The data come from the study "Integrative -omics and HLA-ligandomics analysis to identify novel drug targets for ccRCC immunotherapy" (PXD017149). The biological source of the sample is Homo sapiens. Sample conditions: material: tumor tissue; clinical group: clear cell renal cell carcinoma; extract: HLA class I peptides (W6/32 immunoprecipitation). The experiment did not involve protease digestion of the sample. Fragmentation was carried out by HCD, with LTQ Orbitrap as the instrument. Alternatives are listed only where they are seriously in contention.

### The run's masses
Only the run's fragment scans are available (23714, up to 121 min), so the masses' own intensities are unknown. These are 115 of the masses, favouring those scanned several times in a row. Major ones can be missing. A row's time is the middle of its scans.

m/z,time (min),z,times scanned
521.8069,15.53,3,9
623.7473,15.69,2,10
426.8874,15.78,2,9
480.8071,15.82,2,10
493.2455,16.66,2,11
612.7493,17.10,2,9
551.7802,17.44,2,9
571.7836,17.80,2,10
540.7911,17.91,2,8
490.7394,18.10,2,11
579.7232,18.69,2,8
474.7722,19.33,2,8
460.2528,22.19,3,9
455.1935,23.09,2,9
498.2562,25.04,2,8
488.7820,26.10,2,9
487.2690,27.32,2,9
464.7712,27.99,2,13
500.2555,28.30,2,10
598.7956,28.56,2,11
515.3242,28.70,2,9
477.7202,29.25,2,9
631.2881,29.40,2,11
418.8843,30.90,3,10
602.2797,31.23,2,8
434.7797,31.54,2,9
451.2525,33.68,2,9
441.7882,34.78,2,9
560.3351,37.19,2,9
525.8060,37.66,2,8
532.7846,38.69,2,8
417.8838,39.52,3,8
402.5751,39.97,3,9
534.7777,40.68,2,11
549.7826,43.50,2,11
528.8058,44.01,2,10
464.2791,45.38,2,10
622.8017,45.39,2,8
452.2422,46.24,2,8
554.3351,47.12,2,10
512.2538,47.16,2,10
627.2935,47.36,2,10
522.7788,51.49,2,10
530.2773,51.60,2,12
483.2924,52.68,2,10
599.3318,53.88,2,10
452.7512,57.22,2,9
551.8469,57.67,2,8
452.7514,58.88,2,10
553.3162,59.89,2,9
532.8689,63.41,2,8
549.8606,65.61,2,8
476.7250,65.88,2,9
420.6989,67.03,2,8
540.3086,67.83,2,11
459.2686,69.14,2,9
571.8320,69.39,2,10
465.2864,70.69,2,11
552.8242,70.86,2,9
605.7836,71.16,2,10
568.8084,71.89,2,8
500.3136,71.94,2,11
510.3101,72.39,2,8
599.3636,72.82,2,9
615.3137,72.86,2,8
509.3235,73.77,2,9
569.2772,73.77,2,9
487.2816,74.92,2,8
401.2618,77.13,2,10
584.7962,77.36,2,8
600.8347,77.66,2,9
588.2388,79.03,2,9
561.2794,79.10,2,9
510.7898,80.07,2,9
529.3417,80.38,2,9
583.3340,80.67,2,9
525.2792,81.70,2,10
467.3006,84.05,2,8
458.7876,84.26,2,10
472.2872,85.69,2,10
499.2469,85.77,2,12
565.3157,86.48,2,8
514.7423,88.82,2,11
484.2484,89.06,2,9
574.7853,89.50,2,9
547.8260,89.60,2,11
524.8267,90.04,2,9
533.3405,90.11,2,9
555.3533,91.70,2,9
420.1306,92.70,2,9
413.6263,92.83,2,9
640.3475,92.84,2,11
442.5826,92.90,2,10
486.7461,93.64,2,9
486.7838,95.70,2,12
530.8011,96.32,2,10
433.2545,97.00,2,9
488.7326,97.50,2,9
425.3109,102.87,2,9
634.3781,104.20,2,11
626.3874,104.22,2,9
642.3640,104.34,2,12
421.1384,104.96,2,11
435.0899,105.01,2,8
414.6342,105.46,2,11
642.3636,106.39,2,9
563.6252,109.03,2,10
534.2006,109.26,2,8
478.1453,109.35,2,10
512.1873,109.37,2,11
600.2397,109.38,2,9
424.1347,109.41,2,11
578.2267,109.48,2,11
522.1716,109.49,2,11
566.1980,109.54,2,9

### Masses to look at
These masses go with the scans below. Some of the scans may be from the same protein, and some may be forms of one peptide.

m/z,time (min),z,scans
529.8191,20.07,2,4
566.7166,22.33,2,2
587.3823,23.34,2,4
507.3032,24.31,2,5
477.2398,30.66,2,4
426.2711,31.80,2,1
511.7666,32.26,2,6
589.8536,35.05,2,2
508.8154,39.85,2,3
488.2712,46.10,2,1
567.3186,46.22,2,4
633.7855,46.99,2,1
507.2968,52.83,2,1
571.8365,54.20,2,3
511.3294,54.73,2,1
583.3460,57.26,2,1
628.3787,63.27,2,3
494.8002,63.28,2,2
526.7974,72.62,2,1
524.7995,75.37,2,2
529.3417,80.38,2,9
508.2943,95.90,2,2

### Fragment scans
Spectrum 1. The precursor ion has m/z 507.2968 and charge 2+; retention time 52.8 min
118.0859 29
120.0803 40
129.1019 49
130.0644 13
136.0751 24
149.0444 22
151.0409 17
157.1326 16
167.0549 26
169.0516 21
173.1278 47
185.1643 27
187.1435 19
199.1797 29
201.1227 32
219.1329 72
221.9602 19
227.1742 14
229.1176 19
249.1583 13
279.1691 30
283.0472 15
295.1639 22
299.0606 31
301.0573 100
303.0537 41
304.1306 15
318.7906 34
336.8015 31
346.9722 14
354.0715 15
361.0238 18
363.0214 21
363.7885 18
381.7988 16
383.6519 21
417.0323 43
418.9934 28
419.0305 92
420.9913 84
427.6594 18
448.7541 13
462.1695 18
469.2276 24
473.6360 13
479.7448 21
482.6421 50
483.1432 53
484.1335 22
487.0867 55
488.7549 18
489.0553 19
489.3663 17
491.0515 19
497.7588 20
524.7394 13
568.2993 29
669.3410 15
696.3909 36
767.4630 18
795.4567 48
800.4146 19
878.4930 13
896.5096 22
Top candidate: KVPEIEVTV, tentative
Protein: General transcription factor II-I (GTF2I, P78347), if the peptide is right
Matched peaks:
- y1, 118.0859
- y2-H2O, 201.1227
- y2, 219.1329
- b8++, 448.7541
- b6, 696.3909
- a7, 767.4630
- b7, 795.4567
- b8-H2O, 878.4930
- b8, 896.5096

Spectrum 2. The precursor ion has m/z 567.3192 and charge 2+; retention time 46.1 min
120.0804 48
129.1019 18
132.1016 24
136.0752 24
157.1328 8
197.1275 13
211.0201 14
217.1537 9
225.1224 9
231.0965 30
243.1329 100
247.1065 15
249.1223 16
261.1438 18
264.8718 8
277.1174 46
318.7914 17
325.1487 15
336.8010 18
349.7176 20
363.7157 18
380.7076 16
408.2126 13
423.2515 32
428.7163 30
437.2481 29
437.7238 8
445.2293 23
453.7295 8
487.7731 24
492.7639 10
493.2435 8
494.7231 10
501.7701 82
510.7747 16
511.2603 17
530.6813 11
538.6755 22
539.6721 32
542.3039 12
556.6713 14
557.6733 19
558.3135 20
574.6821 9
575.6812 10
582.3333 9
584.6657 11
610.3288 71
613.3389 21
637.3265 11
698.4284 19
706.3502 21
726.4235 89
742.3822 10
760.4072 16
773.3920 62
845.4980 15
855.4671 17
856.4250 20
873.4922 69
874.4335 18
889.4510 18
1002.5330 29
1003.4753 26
Top candidate: KRQEAIFEL, confident
Protein: Rho guanine nucleotide exchange factor 3 (ARHGEF3, Q9NR81)
Matched peaks:
- immonium F, 120.0804
- y1, 132.1016
- y2-H2O, 243.1329
- y2, 261.1438
- b6++, 363.7157
- y3, 408.2126
- b7++, 437.2481
- b8-H2O++, 492.7639
- b8++, 501.7701
- b4, 542.3039
- precursor-H2O++, 558.3135
- b5, 613.3389
- a6, 698.4284
- b6, 726.4235
- a7, 845.4980
- b7, 873.4922
- b8, 1002.5330

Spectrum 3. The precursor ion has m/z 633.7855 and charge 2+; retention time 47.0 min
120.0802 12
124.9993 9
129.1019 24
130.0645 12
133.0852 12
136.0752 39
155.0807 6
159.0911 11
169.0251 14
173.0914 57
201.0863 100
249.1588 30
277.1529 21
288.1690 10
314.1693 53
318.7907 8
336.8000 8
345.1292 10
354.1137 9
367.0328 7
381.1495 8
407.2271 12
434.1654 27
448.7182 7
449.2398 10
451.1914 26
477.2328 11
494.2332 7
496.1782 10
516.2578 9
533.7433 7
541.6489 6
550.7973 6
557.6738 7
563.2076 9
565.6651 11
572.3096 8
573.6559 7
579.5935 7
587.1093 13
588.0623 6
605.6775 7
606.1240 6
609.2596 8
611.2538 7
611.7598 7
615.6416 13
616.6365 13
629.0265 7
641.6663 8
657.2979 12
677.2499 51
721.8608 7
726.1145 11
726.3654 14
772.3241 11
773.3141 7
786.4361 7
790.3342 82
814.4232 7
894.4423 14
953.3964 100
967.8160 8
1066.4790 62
Top candidate: AELYINEHDY, confident
Protein: ER membrane protein complex subunit 2 (EMC2, Q15006)
Matched peaks:
- immonium Y, 136.0752
- a2, 173.0914
- b2, 201.0863
- int LY-CO, 249.1588
- int LY, 277.1529
- b3, 314.1693
- int NEH, 381.1495
- y3, 434.1654
- a4, 449.2398
- b4, 477.2328
- int INEH, 494.2332
- int NEHD, 496.1782
- y8++, 533.7433
- y4, 563.2076
- b5-H2O, 572.3096
- y5, 677.2499
- y6-H2O, 772.3241
- y6-NH3, 773.3141
- y6, 790.3342
- y7, 953.3964
- y8, 1066.4790

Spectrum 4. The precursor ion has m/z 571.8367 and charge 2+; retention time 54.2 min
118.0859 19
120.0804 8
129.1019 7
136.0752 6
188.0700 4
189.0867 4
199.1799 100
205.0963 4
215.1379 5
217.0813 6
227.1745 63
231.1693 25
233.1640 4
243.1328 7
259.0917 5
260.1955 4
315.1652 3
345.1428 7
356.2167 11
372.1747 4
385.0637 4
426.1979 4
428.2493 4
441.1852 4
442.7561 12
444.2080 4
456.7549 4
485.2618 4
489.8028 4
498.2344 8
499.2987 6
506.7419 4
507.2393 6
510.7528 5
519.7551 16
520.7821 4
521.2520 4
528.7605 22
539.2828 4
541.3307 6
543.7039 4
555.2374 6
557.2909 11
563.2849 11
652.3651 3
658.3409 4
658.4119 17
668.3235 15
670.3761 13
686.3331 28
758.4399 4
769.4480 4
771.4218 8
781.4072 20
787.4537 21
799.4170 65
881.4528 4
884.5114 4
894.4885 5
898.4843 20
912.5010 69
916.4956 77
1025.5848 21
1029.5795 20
Top candidate: ILEEGKEILV, confident
Protein: Cofilin-1 (CFL1, P23528)
Matched peaks:
- y1, 118.0859
- a2, 199.1799
- int LE-CO, 215.1379
- b2, 227.1745
- y2, 231.1693
- int LE, 243.1328
- int EE, 259.0917
- int EGK, 315.1652
- b3, 356.2167
- int LEE, 372.1747
- int GKEI, 428.2493
- int EEGK, 444.2080
- b8++, 456.7549
- b4, 485.2618
- b6-H2O, 652.3651
- y6, 658.4119
- b6, 670.3761
- y7-H2O, 769.4480
- a7, 771.4218
- b7-H2O, 781.4072
- y7, 787.4537
- b7, 799.4170
- a8, 884.5114
- b8-H2O, 894.4885
- y8-H2O, 898.4843
- b8, 912.5010
- y8, 916.4956
- b9, 1025.5848
- y9, 1029.5795

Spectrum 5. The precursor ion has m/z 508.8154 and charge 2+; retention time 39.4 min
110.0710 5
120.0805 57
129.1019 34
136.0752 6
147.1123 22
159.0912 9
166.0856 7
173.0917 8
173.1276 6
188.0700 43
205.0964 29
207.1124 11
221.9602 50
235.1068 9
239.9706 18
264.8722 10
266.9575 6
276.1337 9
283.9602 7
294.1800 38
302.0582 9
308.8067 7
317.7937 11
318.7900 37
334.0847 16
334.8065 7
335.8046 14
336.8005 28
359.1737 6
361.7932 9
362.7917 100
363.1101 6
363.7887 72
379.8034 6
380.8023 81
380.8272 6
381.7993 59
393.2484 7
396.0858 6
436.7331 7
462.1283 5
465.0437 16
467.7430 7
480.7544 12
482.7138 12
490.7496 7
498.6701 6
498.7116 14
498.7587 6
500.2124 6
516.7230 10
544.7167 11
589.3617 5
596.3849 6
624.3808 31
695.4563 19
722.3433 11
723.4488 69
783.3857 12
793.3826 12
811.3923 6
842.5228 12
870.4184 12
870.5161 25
Top candidate: GRTIPVVFK, confident
Protein: DnaJ homolog subfamily B member 1 (DNAJB1, P25685)
Matched peaks:
- immonium F, 120.0805
- y1-H2O, 129.1019
- y1, 147.1123
- y2, 294.1800
- y3, 393.2484
- a6, 596.3849
- b6, 624.3808
- a7, 695.4563
- b7, 723.4488
- a8, 842.5228
- b8, 870.5161

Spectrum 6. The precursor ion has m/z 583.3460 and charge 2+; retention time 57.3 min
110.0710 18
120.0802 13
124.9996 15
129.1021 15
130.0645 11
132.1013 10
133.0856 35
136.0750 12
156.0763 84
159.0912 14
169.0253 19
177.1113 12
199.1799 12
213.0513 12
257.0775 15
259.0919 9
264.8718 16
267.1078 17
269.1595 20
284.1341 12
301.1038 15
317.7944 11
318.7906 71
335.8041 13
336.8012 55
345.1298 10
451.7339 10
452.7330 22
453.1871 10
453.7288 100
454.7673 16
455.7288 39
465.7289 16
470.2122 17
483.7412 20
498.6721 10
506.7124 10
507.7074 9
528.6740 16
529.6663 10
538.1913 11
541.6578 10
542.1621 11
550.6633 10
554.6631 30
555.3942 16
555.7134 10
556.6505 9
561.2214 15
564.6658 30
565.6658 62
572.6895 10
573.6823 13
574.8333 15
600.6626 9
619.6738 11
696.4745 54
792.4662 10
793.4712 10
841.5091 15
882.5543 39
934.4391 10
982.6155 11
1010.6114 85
Top candidate: SRLLLIWQH, fairly confident
Protein: E3 ubiquitin-protein ligase UBR4 (UBR4, Q5T4S7)
Matched peaks:
- immonium H, 110.0710
- y1, 156.0763
- immonium W, 159.0912
- y2-NH3, 267.1078
- y2, 284.1341
- y3-NH3, 453.1871
- y3, 470.2122
- precursor-NH3++, 574.8333
- b6, 696.4745
- b7, 882.5543
- a8, 982.6155
- b8, 1010.6114

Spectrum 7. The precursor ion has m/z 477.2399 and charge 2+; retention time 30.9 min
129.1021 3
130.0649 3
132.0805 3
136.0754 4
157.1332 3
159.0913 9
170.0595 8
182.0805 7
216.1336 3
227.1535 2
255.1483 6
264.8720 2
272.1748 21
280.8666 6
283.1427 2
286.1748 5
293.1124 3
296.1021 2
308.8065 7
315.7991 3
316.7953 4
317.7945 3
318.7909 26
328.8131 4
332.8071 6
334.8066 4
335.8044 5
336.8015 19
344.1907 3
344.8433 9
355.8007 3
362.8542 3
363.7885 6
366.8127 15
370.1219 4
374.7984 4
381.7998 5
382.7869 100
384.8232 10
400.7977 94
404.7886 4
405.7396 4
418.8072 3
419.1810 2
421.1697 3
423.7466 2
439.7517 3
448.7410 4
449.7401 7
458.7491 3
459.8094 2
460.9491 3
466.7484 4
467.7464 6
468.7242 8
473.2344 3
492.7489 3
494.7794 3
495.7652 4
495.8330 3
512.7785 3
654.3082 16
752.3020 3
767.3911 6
Top candidate: WLSAVSQY, fairly confident
Protein: Disco-interacting protein 2 homolog A (DIP2A, Q14689)
Matched peaks:
- immonium Y, 136.0754
- immonium W, 159.0913
- y1, 182.0805
- a2, 272.1748
- y2-NH3, 293.1124
- precursor-NH3++, 468.7242
- y6, 654.3082
- y7, 767.3911

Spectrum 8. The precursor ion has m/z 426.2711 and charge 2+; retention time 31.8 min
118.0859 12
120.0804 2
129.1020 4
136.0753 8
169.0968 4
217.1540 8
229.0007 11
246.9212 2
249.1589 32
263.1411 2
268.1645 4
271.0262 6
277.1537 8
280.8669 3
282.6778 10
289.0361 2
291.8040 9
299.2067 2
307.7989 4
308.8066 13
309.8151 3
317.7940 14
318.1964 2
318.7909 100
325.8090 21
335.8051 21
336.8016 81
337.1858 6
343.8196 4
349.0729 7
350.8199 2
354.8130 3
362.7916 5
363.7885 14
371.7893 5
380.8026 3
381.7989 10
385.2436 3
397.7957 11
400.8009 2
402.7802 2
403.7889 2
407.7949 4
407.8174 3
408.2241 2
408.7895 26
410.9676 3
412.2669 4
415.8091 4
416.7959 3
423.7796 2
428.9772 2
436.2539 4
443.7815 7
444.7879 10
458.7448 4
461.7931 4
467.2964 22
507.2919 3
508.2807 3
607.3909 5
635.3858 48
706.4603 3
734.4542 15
Top candidate: KVAPAPAVV, confident
Protein: Large ribosomal subunit protein eL8 (RPL7A, P62424)
Matched peaks:
- y1, 118.0859
- y2, 217.1540
- b6++, 282.6778
- b3, 299.2067
- b7++, 318.1964
- y4, 385.2436
- b5, 467.2964
- a7, 607.3909
- b7, 635.3858
- a8, 706.4603
- b8, 734.4542

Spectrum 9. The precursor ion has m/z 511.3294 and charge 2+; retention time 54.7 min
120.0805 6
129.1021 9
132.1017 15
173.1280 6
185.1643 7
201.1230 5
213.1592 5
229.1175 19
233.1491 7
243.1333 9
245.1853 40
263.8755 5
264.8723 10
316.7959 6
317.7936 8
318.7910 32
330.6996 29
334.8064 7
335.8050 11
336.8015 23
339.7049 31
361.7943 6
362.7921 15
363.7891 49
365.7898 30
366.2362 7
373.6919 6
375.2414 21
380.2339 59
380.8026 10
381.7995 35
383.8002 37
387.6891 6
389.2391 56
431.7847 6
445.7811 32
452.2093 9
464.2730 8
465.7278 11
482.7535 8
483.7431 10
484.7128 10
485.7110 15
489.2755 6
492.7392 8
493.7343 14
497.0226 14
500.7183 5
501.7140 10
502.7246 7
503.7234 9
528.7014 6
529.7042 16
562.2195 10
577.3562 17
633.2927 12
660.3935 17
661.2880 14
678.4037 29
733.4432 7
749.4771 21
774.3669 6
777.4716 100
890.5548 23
Top candidate: GRHLLTVLL, confident
Protein: E3 ubiquitin-protein ligase UBR4 (UBR4, Q5T4S7)
Matched peaks:
- y1, 132.1017
- int TV-CO, 173.1280
- int VL-CO, 185.1643
- int TV, 201.1230
- int VL, 213.1592
- y2, 245.1853
- b6-H2O++, 330.6996
- b6++, 339.7049
- b7-H2O++, 380.2339
- b7++, 389.2391
- b8++, 445.7811
- b4, 464.2730
- b5, 577.3562
- b6-H2O, 660.3935
- b6, 678.4037
- a7, 749.4771
- b7, 777.4716
- b8, 890.5548

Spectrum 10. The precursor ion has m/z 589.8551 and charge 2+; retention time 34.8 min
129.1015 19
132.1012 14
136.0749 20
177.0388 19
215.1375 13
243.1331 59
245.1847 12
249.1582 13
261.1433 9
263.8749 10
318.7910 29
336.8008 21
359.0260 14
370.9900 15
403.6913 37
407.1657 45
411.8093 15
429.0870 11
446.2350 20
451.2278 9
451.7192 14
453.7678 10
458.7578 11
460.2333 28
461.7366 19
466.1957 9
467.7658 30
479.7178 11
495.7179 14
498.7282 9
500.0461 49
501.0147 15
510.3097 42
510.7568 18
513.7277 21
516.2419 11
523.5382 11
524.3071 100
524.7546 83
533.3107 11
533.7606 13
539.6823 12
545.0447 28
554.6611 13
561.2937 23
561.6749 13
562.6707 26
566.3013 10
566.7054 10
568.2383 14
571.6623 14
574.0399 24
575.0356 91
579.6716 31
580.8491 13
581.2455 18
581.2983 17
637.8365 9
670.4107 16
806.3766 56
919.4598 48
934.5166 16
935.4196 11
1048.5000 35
Top candidate: KRWAKTYLL, fairly confident
Protein: Exportin-4 (XPO4, Q9C0E2)
Matched peaks:
- y1, 132.1012
- immonium Y, 136.0749
- y2, 245.1847
- b7-H2O++, 458.7578
- b7++, 467.7658
- b8++, 524.3071
- precursor-H2O++, 580.8491
- b5, 670.4107
- b7, 934.5166

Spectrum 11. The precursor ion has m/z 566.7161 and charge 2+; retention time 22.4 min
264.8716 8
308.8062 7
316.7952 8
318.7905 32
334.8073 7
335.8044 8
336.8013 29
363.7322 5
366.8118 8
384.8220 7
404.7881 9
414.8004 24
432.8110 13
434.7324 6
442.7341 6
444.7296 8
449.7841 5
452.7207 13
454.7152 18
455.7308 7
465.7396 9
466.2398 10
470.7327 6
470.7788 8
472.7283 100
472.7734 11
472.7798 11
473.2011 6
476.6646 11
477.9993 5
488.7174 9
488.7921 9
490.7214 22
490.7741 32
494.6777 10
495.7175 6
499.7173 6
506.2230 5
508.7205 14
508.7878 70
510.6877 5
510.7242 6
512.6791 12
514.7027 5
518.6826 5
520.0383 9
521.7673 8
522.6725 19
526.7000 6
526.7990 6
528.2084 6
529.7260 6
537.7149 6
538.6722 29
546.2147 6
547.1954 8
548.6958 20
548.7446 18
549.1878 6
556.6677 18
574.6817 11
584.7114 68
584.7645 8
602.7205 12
Top candidate: not identified

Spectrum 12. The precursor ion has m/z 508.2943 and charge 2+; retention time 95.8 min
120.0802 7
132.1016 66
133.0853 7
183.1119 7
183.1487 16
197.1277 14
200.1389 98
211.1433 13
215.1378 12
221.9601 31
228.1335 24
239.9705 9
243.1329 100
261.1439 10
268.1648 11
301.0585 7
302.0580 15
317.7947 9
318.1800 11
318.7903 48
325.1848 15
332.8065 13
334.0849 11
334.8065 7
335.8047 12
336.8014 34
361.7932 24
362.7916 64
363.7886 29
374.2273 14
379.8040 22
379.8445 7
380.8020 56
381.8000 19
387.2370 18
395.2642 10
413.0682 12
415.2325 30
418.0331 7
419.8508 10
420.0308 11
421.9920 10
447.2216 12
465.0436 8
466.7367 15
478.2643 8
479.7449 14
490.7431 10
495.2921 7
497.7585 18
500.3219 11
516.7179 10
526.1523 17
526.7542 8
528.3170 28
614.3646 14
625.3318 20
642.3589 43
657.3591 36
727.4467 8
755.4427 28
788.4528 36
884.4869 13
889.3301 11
Top candidate: NLPIGFLEL, confident
Protein: Integrator complex subunit 15 (INTS15, Q96N11)
Matched peaks:
- immonium F, 120.0802
- y1, 132.1016
- a2, 200.1389
- b2, 228.1335
- y2-H2O, 243.1329
- y2, 261.1439
- int PIG, 268.1648
- int IGF, 318.1800
- b3, 325.1848
- y3, 374.2273
- int PIGF, 415.2325
- int GFLE, 447.2216
- b5-NH3, 478.2643
- b5, 495.2921
- int PIGFL, 528.3170
- a6, 614.3646
- b6-NH3, 625.3318
- b6, 642.3589
- int PIGFLE, 657.3591
- a7, 727.4467
- b7, 755.4427
- y7, 788.4528
- b8, 884.4869

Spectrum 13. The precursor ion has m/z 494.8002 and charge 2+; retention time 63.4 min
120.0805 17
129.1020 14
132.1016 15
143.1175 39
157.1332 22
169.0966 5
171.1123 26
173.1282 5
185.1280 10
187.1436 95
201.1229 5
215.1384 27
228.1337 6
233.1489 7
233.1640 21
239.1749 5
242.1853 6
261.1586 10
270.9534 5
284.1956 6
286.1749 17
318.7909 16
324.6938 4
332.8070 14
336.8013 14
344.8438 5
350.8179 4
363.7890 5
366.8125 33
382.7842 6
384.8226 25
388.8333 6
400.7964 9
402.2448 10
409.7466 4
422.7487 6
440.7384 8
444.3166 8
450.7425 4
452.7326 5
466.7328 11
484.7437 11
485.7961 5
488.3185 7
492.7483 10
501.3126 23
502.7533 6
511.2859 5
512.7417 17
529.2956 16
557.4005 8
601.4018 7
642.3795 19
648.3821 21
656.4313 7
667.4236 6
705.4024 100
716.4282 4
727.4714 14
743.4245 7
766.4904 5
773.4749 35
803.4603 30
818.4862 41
Top candidate: GLLGFVRQV, confident
Protein: Receptor-type tyrosine-protein phosphatase mu (PTPRM, P28827) (or a close relative)
Matched peaks:
- immonium F, 120.0805
- a2, 143.1175
- b2, 171.1123
- y2-H2O, 228.1337
- b3, 284.1956
- y5++, 324.6938
- y3, 402.2448
- y7++, 409.7466
- precursor-H2O++, 485.7961
- y4, 501.3126
- y5, 648.3821
- y6, 705.4024
- y7, 818.4862

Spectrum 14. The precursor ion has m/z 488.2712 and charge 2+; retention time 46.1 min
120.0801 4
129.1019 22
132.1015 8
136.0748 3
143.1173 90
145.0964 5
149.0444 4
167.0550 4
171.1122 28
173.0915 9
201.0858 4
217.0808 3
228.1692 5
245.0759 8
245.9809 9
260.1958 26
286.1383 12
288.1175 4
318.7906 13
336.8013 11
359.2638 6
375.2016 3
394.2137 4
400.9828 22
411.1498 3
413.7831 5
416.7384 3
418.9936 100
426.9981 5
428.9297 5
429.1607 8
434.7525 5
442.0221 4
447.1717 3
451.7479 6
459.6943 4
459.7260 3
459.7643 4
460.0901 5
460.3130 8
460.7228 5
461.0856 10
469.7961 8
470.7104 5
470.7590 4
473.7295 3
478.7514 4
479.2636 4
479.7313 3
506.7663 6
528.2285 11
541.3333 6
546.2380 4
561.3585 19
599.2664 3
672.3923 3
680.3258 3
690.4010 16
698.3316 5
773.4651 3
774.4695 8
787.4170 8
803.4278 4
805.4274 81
Top candidate: GLDDITTKL, confident
Protein: G protein-activated inward rectifier potassium channel 1 (KCNJ3, P48549)
Matched peaks:
- y1, 132.1015
- a2, 143.1173
- b2, 171.1122
- y2, 260.1958
- b3, 286.1383
- y7-H2O++, 394.2137
- y8++, 459.7643
- precursor-H2O++, 479.2636
- y6-H2O, 672.3923
- y6, 690.4010
- b7-H2O, 698.3316
- y7-H2O, 787.4170
- y7, 805.4274

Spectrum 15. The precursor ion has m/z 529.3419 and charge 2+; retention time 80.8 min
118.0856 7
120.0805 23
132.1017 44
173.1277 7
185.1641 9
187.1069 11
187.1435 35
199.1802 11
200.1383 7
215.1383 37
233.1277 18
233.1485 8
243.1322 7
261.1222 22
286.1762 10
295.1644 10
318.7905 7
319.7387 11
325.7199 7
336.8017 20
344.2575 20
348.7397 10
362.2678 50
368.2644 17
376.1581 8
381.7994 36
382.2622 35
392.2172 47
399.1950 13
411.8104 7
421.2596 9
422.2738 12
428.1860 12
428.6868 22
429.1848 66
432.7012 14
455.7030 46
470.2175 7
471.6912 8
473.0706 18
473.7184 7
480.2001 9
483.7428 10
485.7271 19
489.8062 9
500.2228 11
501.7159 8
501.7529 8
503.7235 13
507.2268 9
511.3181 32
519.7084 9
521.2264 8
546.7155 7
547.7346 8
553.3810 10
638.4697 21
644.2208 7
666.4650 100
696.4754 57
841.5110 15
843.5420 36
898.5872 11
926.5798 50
Top candidate: GLLRIIPYL, confident
Protein: E3 ubiquitin-protein ligase UBR4 (UBR4, Q5T4S7)
Matched peaks:
- y1, 132.1017
- y2, 295.1644
- b7++, 382.2622
- y3, 392.2172
- b5, 553.3810
- a6, 638.4697
- b6, 666.4650
- a8, 898.5872
- b8, 926.5798

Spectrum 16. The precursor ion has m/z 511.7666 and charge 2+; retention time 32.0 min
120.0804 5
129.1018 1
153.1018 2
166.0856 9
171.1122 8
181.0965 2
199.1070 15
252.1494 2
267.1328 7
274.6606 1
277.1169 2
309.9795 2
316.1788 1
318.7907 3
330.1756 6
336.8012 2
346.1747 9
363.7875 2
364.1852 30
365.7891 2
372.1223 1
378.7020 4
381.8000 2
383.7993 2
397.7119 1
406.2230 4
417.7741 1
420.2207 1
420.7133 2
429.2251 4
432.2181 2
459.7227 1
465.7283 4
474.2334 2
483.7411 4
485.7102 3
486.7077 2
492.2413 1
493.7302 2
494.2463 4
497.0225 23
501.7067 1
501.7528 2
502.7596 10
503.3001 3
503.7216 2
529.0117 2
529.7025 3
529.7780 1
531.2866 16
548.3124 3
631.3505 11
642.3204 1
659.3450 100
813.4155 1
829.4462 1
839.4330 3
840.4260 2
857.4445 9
Top candidate: SRTSVQPTF, confident
Protein: E3 ubiquitin-protein ligase UBR4 (UBR4, Q5T4S7)
Matched peaks:
- immonium F, 120.0804
- y1, 166.0856
- int PT-CO, 171.1122
- int PT-H2O, 181.0965
- int PT, 199.1070
- y2, 267.1328
- b6++, 330.1756
- y3-H2O, 346.1747
- y3, 364.1852
- b7++, 378.7020
- b8-H2O++, 420.2207
- b8-NH3++, 420.7133
- b8++, 429.2251
- b4, 432.2181
- y4-H2O, 474.2334
- y4, 492.2413
- precursor-H2O++, 502.7596
- b5, 531.2866
- a6, 631.3505
- b6-NH3, 642.3204
- b6, 659.3450
- a8, 829.4462
- b8-H2O, 839.4330
- b8, 857.4445

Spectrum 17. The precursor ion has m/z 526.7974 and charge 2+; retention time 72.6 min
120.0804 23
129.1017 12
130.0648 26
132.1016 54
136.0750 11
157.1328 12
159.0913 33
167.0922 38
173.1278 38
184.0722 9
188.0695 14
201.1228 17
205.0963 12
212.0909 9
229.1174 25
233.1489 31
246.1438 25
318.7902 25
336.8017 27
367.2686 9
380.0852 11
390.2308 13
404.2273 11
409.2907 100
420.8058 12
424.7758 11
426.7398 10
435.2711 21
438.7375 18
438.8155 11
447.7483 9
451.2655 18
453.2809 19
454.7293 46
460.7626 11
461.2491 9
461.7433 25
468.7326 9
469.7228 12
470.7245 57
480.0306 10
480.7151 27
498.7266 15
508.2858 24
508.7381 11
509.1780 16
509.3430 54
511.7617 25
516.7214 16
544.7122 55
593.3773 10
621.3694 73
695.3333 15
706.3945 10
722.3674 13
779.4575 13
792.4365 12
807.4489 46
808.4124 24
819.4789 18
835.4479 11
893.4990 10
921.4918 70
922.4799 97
Top candidate: SLIHGLWNL, confident
Protein: Limb region 1 protein homolog (LMBR1, Q8WVP7) (or a close relative)
Matched peaks:
- y1, 132.1016
- immonium W, 159.0913
- a2, 173.1278
- b2, 201.1228
- y2-NH3, 229.1174
- y2, 246.1438
- b7++, 404.2273
- y7++, 426.7398
- b4, 451.2655
- b8++, 461.2491
- b5, 508.2858
- a6, 593.3773
- b6, 621.3694
- a7, 779.4575
- b7, 807.4489
- y7-NH3, 835.4479
- a8, 893.4990
- b8, 921.4918

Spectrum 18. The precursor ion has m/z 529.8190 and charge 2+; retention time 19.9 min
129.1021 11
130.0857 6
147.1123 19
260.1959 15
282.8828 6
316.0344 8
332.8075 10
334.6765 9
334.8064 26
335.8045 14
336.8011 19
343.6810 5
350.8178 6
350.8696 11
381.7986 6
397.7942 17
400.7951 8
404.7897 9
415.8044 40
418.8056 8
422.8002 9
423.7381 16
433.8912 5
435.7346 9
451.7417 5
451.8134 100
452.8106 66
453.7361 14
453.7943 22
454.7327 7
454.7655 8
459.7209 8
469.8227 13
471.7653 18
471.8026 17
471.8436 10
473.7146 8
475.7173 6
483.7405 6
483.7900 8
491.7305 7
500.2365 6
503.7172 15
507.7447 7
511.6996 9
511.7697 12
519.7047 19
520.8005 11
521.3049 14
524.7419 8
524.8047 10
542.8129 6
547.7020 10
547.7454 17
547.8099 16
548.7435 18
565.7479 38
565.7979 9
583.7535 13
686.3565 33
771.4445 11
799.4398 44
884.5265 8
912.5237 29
Top candidate: RQTATQLLK, tentative
Protein: Large ribosomal subunit protein eL8 (RPL7A, P62424), if the peptide is right
Matched peaks:
- y1-H2O, 129.1021
- y1-NH3, 130.0857
- y1, 147.1123
- y2, 260.1959
- b6-H2O++, 334.6765
- b6++, 343.6810
- precursor-NH3++, 521.3049
- b6, 686.3565
- a7, 771.4445
- b7, 799.4398
- a8, 884.5265
- b8, 912.5237

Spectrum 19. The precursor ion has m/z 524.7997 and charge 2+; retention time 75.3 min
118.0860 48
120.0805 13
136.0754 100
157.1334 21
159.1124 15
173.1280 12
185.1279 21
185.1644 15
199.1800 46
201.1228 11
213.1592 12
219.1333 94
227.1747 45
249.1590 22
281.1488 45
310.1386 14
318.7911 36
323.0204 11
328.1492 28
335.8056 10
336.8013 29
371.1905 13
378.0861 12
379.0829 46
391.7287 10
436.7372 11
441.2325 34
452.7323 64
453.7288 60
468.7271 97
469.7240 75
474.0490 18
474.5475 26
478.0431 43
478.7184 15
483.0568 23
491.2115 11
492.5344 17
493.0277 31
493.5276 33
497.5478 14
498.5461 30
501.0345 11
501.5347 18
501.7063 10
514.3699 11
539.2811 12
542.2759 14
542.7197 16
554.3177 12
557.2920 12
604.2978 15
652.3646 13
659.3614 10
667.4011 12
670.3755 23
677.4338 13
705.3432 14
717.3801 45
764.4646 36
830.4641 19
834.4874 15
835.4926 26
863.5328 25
Top candidate: PTEILYLTV, leaning; alternatively LLYPTEITV, doubtful
Matched peaks under the best match:
- y1, 118.0860
- immonium Y, 136.0754
- y2-H2O, 201.1228
- y2, 219.1333
- b3-H2O, 310.1386
- b3, 328.1492
- b4, 441.2325
- b5, 554.3177
- b6, 717.3801
- b7, 830.4641

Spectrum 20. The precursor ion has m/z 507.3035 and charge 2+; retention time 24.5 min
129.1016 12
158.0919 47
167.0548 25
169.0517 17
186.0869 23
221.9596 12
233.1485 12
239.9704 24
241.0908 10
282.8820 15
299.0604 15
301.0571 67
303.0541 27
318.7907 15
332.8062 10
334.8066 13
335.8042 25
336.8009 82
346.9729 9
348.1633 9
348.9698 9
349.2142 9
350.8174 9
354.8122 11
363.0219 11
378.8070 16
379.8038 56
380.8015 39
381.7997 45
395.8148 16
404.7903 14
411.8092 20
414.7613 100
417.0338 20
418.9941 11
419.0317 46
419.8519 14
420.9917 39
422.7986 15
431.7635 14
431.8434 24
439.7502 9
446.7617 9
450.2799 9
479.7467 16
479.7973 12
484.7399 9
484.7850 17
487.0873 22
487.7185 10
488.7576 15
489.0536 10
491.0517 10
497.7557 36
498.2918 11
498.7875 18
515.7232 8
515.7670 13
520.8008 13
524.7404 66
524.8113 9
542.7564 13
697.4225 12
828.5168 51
Top candidate: NAPEKKITL, leaning
Protein: Forkhead box protein C2 (FOXC2, Q99958), if the peptide is right
Matched peaks:
- a2, 158.0919
- b2, 186.0869
- y2, 233.1485
- y7++, 414.7613
- y8++, 450.2799
- precursor-H2O++, 498.2918
- precursor-NH3++, 498.7875
- y7, 828.5168

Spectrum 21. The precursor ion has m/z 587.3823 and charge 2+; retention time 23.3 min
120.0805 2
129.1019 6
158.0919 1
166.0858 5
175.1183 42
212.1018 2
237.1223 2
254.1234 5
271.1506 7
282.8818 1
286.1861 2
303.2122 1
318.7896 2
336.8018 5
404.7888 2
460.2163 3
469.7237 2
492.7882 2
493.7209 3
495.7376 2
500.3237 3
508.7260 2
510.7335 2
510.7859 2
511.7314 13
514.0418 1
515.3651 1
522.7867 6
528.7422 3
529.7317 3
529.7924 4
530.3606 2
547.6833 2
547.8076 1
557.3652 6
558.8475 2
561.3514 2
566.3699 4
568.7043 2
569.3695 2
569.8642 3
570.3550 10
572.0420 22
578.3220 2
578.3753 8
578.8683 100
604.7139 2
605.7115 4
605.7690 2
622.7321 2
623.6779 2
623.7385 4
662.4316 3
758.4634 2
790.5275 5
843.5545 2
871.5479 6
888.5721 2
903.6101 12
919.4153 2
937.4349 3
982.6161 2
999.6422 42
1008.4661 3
Top candidate: NRIKFVIKR, confident
Protein: General transcription factor II-I (GTF2I, P78347)
Matched peaks:
- immonium F, 120.0805
- y1-NH3, 158.0919
- y1, 175.1183
- b2-NH3, 254.1234
- b2, 271.1506
- y2-NH3, 286.1861
- y2, 303.2122
- b8++, 500.3237
- y4, 515.3651
- y8++, 530.3606
- precursor-H2O++, 578.3753
- precursor-NH3++, 578.8683
- y5, 662.4316
- b6, 758.4634
- y6, 790.5275
- a7, 843.5545
- b7, 871.5479
- y7, 903.6101
- b8-NH3, 982.6161
- b8, 999.6422

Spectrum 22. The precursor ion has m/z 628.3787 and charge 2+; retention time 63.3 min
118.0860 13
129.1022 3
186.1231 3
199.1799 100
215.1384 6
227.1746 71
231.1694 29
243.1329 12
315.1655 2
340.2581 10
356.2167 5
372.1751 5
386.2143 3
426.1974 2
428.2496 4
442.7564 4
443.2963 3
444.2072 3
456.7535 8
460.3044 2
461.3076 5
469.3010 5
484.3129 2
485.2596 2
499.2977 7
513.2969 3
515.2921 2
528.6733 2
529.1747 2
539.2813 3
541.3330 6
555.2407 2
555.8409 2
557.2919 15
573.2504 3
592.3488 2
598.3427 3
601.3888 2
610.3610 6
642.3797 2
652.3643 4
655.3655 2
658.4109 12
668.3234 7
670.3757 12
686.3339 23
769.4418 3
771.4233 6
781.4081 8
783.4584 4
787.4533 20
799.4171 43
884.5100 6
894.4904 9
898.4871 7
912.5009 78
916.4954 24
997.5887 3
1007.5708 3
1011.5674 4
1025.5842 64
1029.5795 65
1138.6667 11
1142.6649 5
Relative to scan 4, this peptide measures about 113.08 Da heavier. Recurring here: scan 4's b2, y1, y2, y6, y7, y8 and y9. Shifted by that mass: that scan's b3 to 469.3010 (b4 here), b4 to 598.3427 (b5 here), b6 to 783.4584 (b7 here), b7 to 912.5009 (b8 here), b8 to 1025.5842 (b9 here).
Top candidate: IILEEGKEILV, confident
Protein: Cofilin-1 (CFL1, P23528)
Matched peaks:
- y1, 118.0860
- int GK, 186.1231
- a2, 199.1799
- int LE-CO, 215.1384
- b2, 227.1746
- y2, 231.1694
- int LE, 243.1329
- int EGK, 315.1655
- b3, 340.2581
- int ILE, 356.2167
- int LEE, 372.1751
- int GKEI, 428.2496
- int EEGK, 444.2072
- b8++, 456.7535
- b4, 469.3010
- int KEIL, 484.3129
- int ILEE, 485.2596
- b9++, 513.2969
- y9++, 515.2921
- b5, 598.3427
- y5, 601.3888
- b6, 655.3655
- y6, 658.4109
- y7-H2O, 769.4418
- b7, 783.4584
- y7, 787.4533
- a8, 884.5100
- b8-H2O, 894.4904
- y8-H2O, 898.4871
- b8, 912.5009
- y8, 916.4954
- a9, 997.5887
- b9-H2O, 1007.5708
- y9-H2O, 1011.5674
- b9, 1025.5842
- y9, 1029.5795
- b10, 1138.6667
- y10, 1142.6649

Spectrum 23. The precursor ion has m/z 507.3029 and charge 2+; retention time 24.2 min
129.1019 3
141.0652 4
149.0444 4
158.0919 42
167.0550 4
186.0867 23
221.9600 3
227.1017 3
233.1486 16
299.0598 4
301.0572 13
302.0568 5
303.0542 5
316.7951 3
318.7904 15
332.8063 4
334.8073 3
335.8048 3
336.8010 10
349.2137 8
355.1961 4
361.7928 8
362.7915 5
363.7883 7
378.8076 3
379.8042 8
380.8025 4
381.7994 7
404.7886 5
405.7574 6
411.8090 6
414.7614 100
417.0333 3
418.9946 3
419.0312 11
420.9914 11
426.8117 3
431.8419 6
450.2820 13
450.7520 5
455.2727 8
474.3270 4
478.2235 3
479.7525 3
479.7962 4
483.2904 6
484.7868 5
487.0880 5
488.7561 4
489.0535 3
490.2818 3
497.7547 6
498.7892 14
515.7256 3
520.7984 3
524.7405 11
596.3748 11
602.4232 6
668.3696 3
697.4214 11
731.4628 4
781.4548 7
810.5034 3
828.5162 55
Top candidate: NAPEKKITL, confident
Protein: Forkhead box protein C2 (FOXC2, Q99958)
Matched peaks:
- a2, 158.0919
- b2, 186.0867
- int PE, 227.1017
- y2, 233.1486
- int PEK, 355.1961
- y7-H2O++, 405.7574
- y7++, 414.7614
- y8++, 450.2820
- y4, 474.3270
- int PEKK, 483.2904
- precursor-NH3++, 498.7892
- int PEKKI, 596.3748
- y5, 602.4232
- b6, 668.3696
- int PEKKIT, 697.4214
- y6, 731.4628
- b7, 781.4548
- y7-H2O, 810.5034
- y7, 828.5162

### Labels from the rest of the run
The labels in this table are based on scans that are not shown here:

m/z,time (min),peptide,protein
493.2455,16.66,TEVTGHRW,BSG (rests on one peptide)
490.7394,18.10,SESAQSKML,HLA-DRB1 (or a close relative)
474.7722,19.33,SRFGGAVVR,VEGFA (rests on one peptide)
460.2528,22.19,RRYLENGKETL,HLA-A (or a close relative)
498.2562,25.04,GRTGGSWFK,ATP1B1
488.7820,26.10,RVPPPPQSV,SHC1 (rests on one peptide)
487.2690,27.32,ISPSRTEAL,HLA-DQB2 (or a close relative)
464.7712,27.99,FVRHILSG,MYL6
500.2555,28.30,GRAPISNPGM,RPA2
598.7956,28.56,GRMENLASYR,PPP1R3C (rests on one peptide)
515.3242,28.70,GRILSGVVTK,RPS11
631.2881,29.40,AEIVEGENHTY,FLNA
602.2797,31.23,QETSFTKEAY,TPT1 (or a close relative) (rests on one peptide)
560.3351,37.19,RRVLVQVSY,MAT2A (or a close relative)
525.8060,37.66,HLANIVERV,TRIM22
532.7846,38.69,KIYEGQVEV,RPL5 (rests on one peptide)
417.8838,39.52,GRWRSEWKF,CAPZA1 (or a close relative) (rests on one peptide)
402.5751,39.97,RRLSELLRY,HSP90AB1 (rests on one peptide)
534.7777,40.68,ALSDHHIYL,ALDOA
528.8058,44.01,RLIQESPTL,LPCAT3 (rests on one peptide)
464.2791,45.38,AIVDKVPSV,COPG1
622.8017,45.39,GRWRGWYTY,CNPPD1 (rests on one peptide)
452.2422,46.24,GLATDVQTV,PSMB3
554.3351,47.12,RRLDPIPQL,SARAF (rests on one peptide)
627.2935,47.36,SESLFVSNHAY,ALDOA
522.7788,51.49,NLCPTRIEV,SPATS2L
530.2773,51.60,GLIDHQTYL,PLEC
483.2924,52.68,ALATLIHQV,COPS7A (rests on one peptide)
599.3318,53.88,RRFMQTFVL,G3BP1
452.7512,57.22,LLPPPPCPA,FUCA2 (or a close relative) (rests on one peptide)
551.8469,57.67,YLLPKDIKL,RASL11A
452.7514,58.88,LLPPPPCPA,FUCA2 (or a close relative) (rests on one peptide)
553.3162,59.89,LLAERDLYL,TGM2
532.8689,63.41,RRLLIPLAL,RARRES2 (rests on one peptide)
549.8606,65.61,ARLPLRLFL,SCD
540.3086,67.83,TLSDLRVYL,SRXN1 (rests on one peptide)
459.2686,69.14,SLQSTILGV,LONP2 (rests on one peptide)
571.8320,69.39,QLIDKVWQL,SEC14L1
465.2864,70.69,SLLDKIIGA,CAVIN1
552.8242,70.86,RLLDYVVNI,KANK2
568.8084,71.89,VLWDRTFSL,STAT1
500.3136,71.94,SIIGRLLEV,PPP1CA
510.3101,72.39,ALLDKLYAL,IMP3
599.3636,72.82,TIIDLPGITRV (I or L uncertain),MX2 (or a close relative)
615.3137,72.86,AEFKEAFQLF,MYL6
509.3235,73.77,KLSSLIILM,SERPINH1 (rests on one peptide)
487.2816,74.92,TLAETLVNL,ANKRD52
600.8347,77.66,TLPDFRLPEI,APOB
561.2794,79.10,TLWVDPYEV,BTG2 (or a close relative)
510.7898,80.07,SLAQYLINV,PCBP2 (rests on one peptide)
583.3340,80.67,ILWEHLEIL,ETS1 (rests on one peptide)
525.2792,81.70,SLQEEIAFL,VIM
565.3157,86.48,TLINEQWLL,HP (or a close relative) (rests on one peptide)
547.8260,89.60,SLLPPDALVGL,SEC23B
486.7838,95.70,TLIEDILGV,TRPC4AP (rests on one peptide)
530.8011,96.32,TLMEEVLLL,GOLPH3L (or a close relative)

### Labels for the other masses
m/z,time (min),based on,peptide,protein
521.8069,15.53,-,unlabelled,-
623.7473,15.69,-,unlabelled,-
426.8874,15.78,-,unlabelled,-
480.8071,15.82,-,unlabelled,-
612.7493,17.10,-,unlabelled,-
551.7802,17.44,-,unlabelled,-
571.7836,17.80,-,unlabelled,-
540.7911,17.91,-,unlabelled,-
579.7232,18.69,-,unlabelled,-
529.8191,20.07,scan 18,RQTATQLLK (uncertain),"RPL7A, if the peptide is right"
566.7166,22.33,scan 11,unlabelled,-
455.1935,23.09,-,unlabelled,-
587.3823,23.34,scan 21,NRIKFVIKR,GTF2I
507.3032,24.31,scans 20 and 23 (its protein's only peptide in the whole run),NAPEKKITL,FOXC2 (rests on one peptide)
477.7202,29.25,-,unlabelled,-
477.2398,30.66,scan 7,WLSAVSQY,DIP2A
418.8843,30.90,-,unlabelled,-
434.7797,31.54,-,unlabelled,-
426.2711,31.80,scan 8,KVAPAPAVV,RPL7A
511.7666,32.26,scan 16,SRTSVQPTF,UBR4
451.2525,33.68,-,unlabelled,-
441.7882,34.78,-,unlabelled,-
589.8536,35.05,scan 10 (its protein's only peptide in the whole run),KRWAKTYLL,XPO4 (rests on one peptide)
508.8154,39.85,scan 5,GRTIPVVFK,DNAJB1
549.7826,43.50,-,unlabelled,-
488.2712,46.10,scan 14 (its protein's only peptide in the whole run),GLDDITTKL,KCNJ3 (rests on one peptide)
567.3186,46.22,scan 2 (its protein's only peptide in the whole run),KRQEAIFEL,ARHGEF3 (rests on one peptide)
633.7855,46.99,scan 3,AELYINEHDY,EMC2
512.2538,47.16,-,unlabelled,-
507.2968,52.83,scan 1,KVPEIEVTV (uncertain),"GTF2I, if the peptide is right"
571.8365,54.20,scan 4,ILEEGKEILV,CFL1
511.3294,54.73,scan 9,GRHLLTVLL,UBR4
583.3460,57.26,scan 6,SRLLLIWQH,UBR4
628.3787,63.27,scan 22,IILEEGKEILV,CFL1
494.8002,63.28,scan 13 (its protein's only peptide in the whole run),GLLGFVRQV,PTPRM (or a close relative) (rests on one peptide)
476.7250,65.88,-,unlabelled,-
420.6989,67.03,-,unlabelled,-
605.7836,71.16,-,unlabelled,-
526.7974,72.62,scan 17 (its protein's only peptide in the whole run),SLIHGLWNL,LMBR1 (or a close relative) (rests on one peptide)
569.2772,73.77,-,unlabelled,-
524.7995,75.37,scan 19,PTEILYLTV (uncertain),-
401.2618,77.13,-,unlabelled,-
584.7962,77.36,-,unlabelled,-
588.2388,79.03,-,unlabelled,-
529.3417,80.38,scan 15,GLLRIIPYL,UBR4
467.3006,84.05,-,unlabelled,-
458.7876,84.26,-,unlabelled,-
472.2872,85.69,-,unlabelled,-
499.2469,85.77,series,"likely a PEG-type polymer or detergent, one of a series 44.026 Da apart in neutral mass",-
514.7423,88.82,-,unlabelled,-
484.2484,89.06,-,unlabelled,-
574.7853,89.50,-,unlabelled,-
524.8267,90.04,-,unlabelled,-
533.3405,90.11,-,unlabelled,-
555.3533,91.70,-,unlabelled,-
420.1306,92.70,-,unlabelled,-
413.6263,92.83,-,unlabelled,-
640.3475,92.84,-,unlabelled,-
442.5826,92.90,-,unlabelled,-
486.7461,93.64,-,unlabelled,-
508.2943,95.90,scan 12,NLPIGFLEL,INTS15
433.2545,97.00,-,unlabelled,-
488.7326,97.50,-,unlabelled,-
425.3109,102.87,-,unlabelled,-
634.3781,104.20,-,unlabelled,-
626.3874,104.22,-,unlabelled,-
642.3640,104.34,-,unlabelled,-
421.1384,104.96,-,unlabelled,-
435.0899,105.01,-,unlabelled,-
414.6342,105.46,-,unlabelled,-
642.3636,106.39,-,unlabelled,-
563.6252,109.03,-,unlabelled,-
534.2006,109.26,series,"likely a PEG-type polymer or detergent, one of a series 44.026 Da apart in neutral mass",-
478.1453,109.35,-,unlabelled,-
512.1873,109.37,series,"likely a PEG-type polymer or detergent, one of a series 44.026 Da apart in neutral mass",-
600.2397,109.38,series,"likely a PEG-type polymer or detergent, one of a series 44.026 Da apart in neutral mass",-
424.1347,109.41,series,"likely a PEG-type polymer or detergent, one of a series 44.026 Da apart in neutral mass",-
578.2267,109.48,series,"likely a PEG-type polymer or detergent, one of a series 44.026 Da apart in neutral mass",-
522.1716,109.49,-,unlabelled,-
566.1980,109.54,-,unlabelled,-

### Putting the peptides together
- Scans 4 and 22: 2 peptides of Cofilin-1 (CFL1, P23528). These scans cover residues 47-57 of its 166 residues.
- Scans 6, 9, 15 and 16: 4 peptides of E3 ubiquitin-protein ligase UBR4 (UBR4, Q5T4S7). These scans cover residues 758-766, 3843-3851, 4501-4509 and 4615-4623 of its 5183 residues.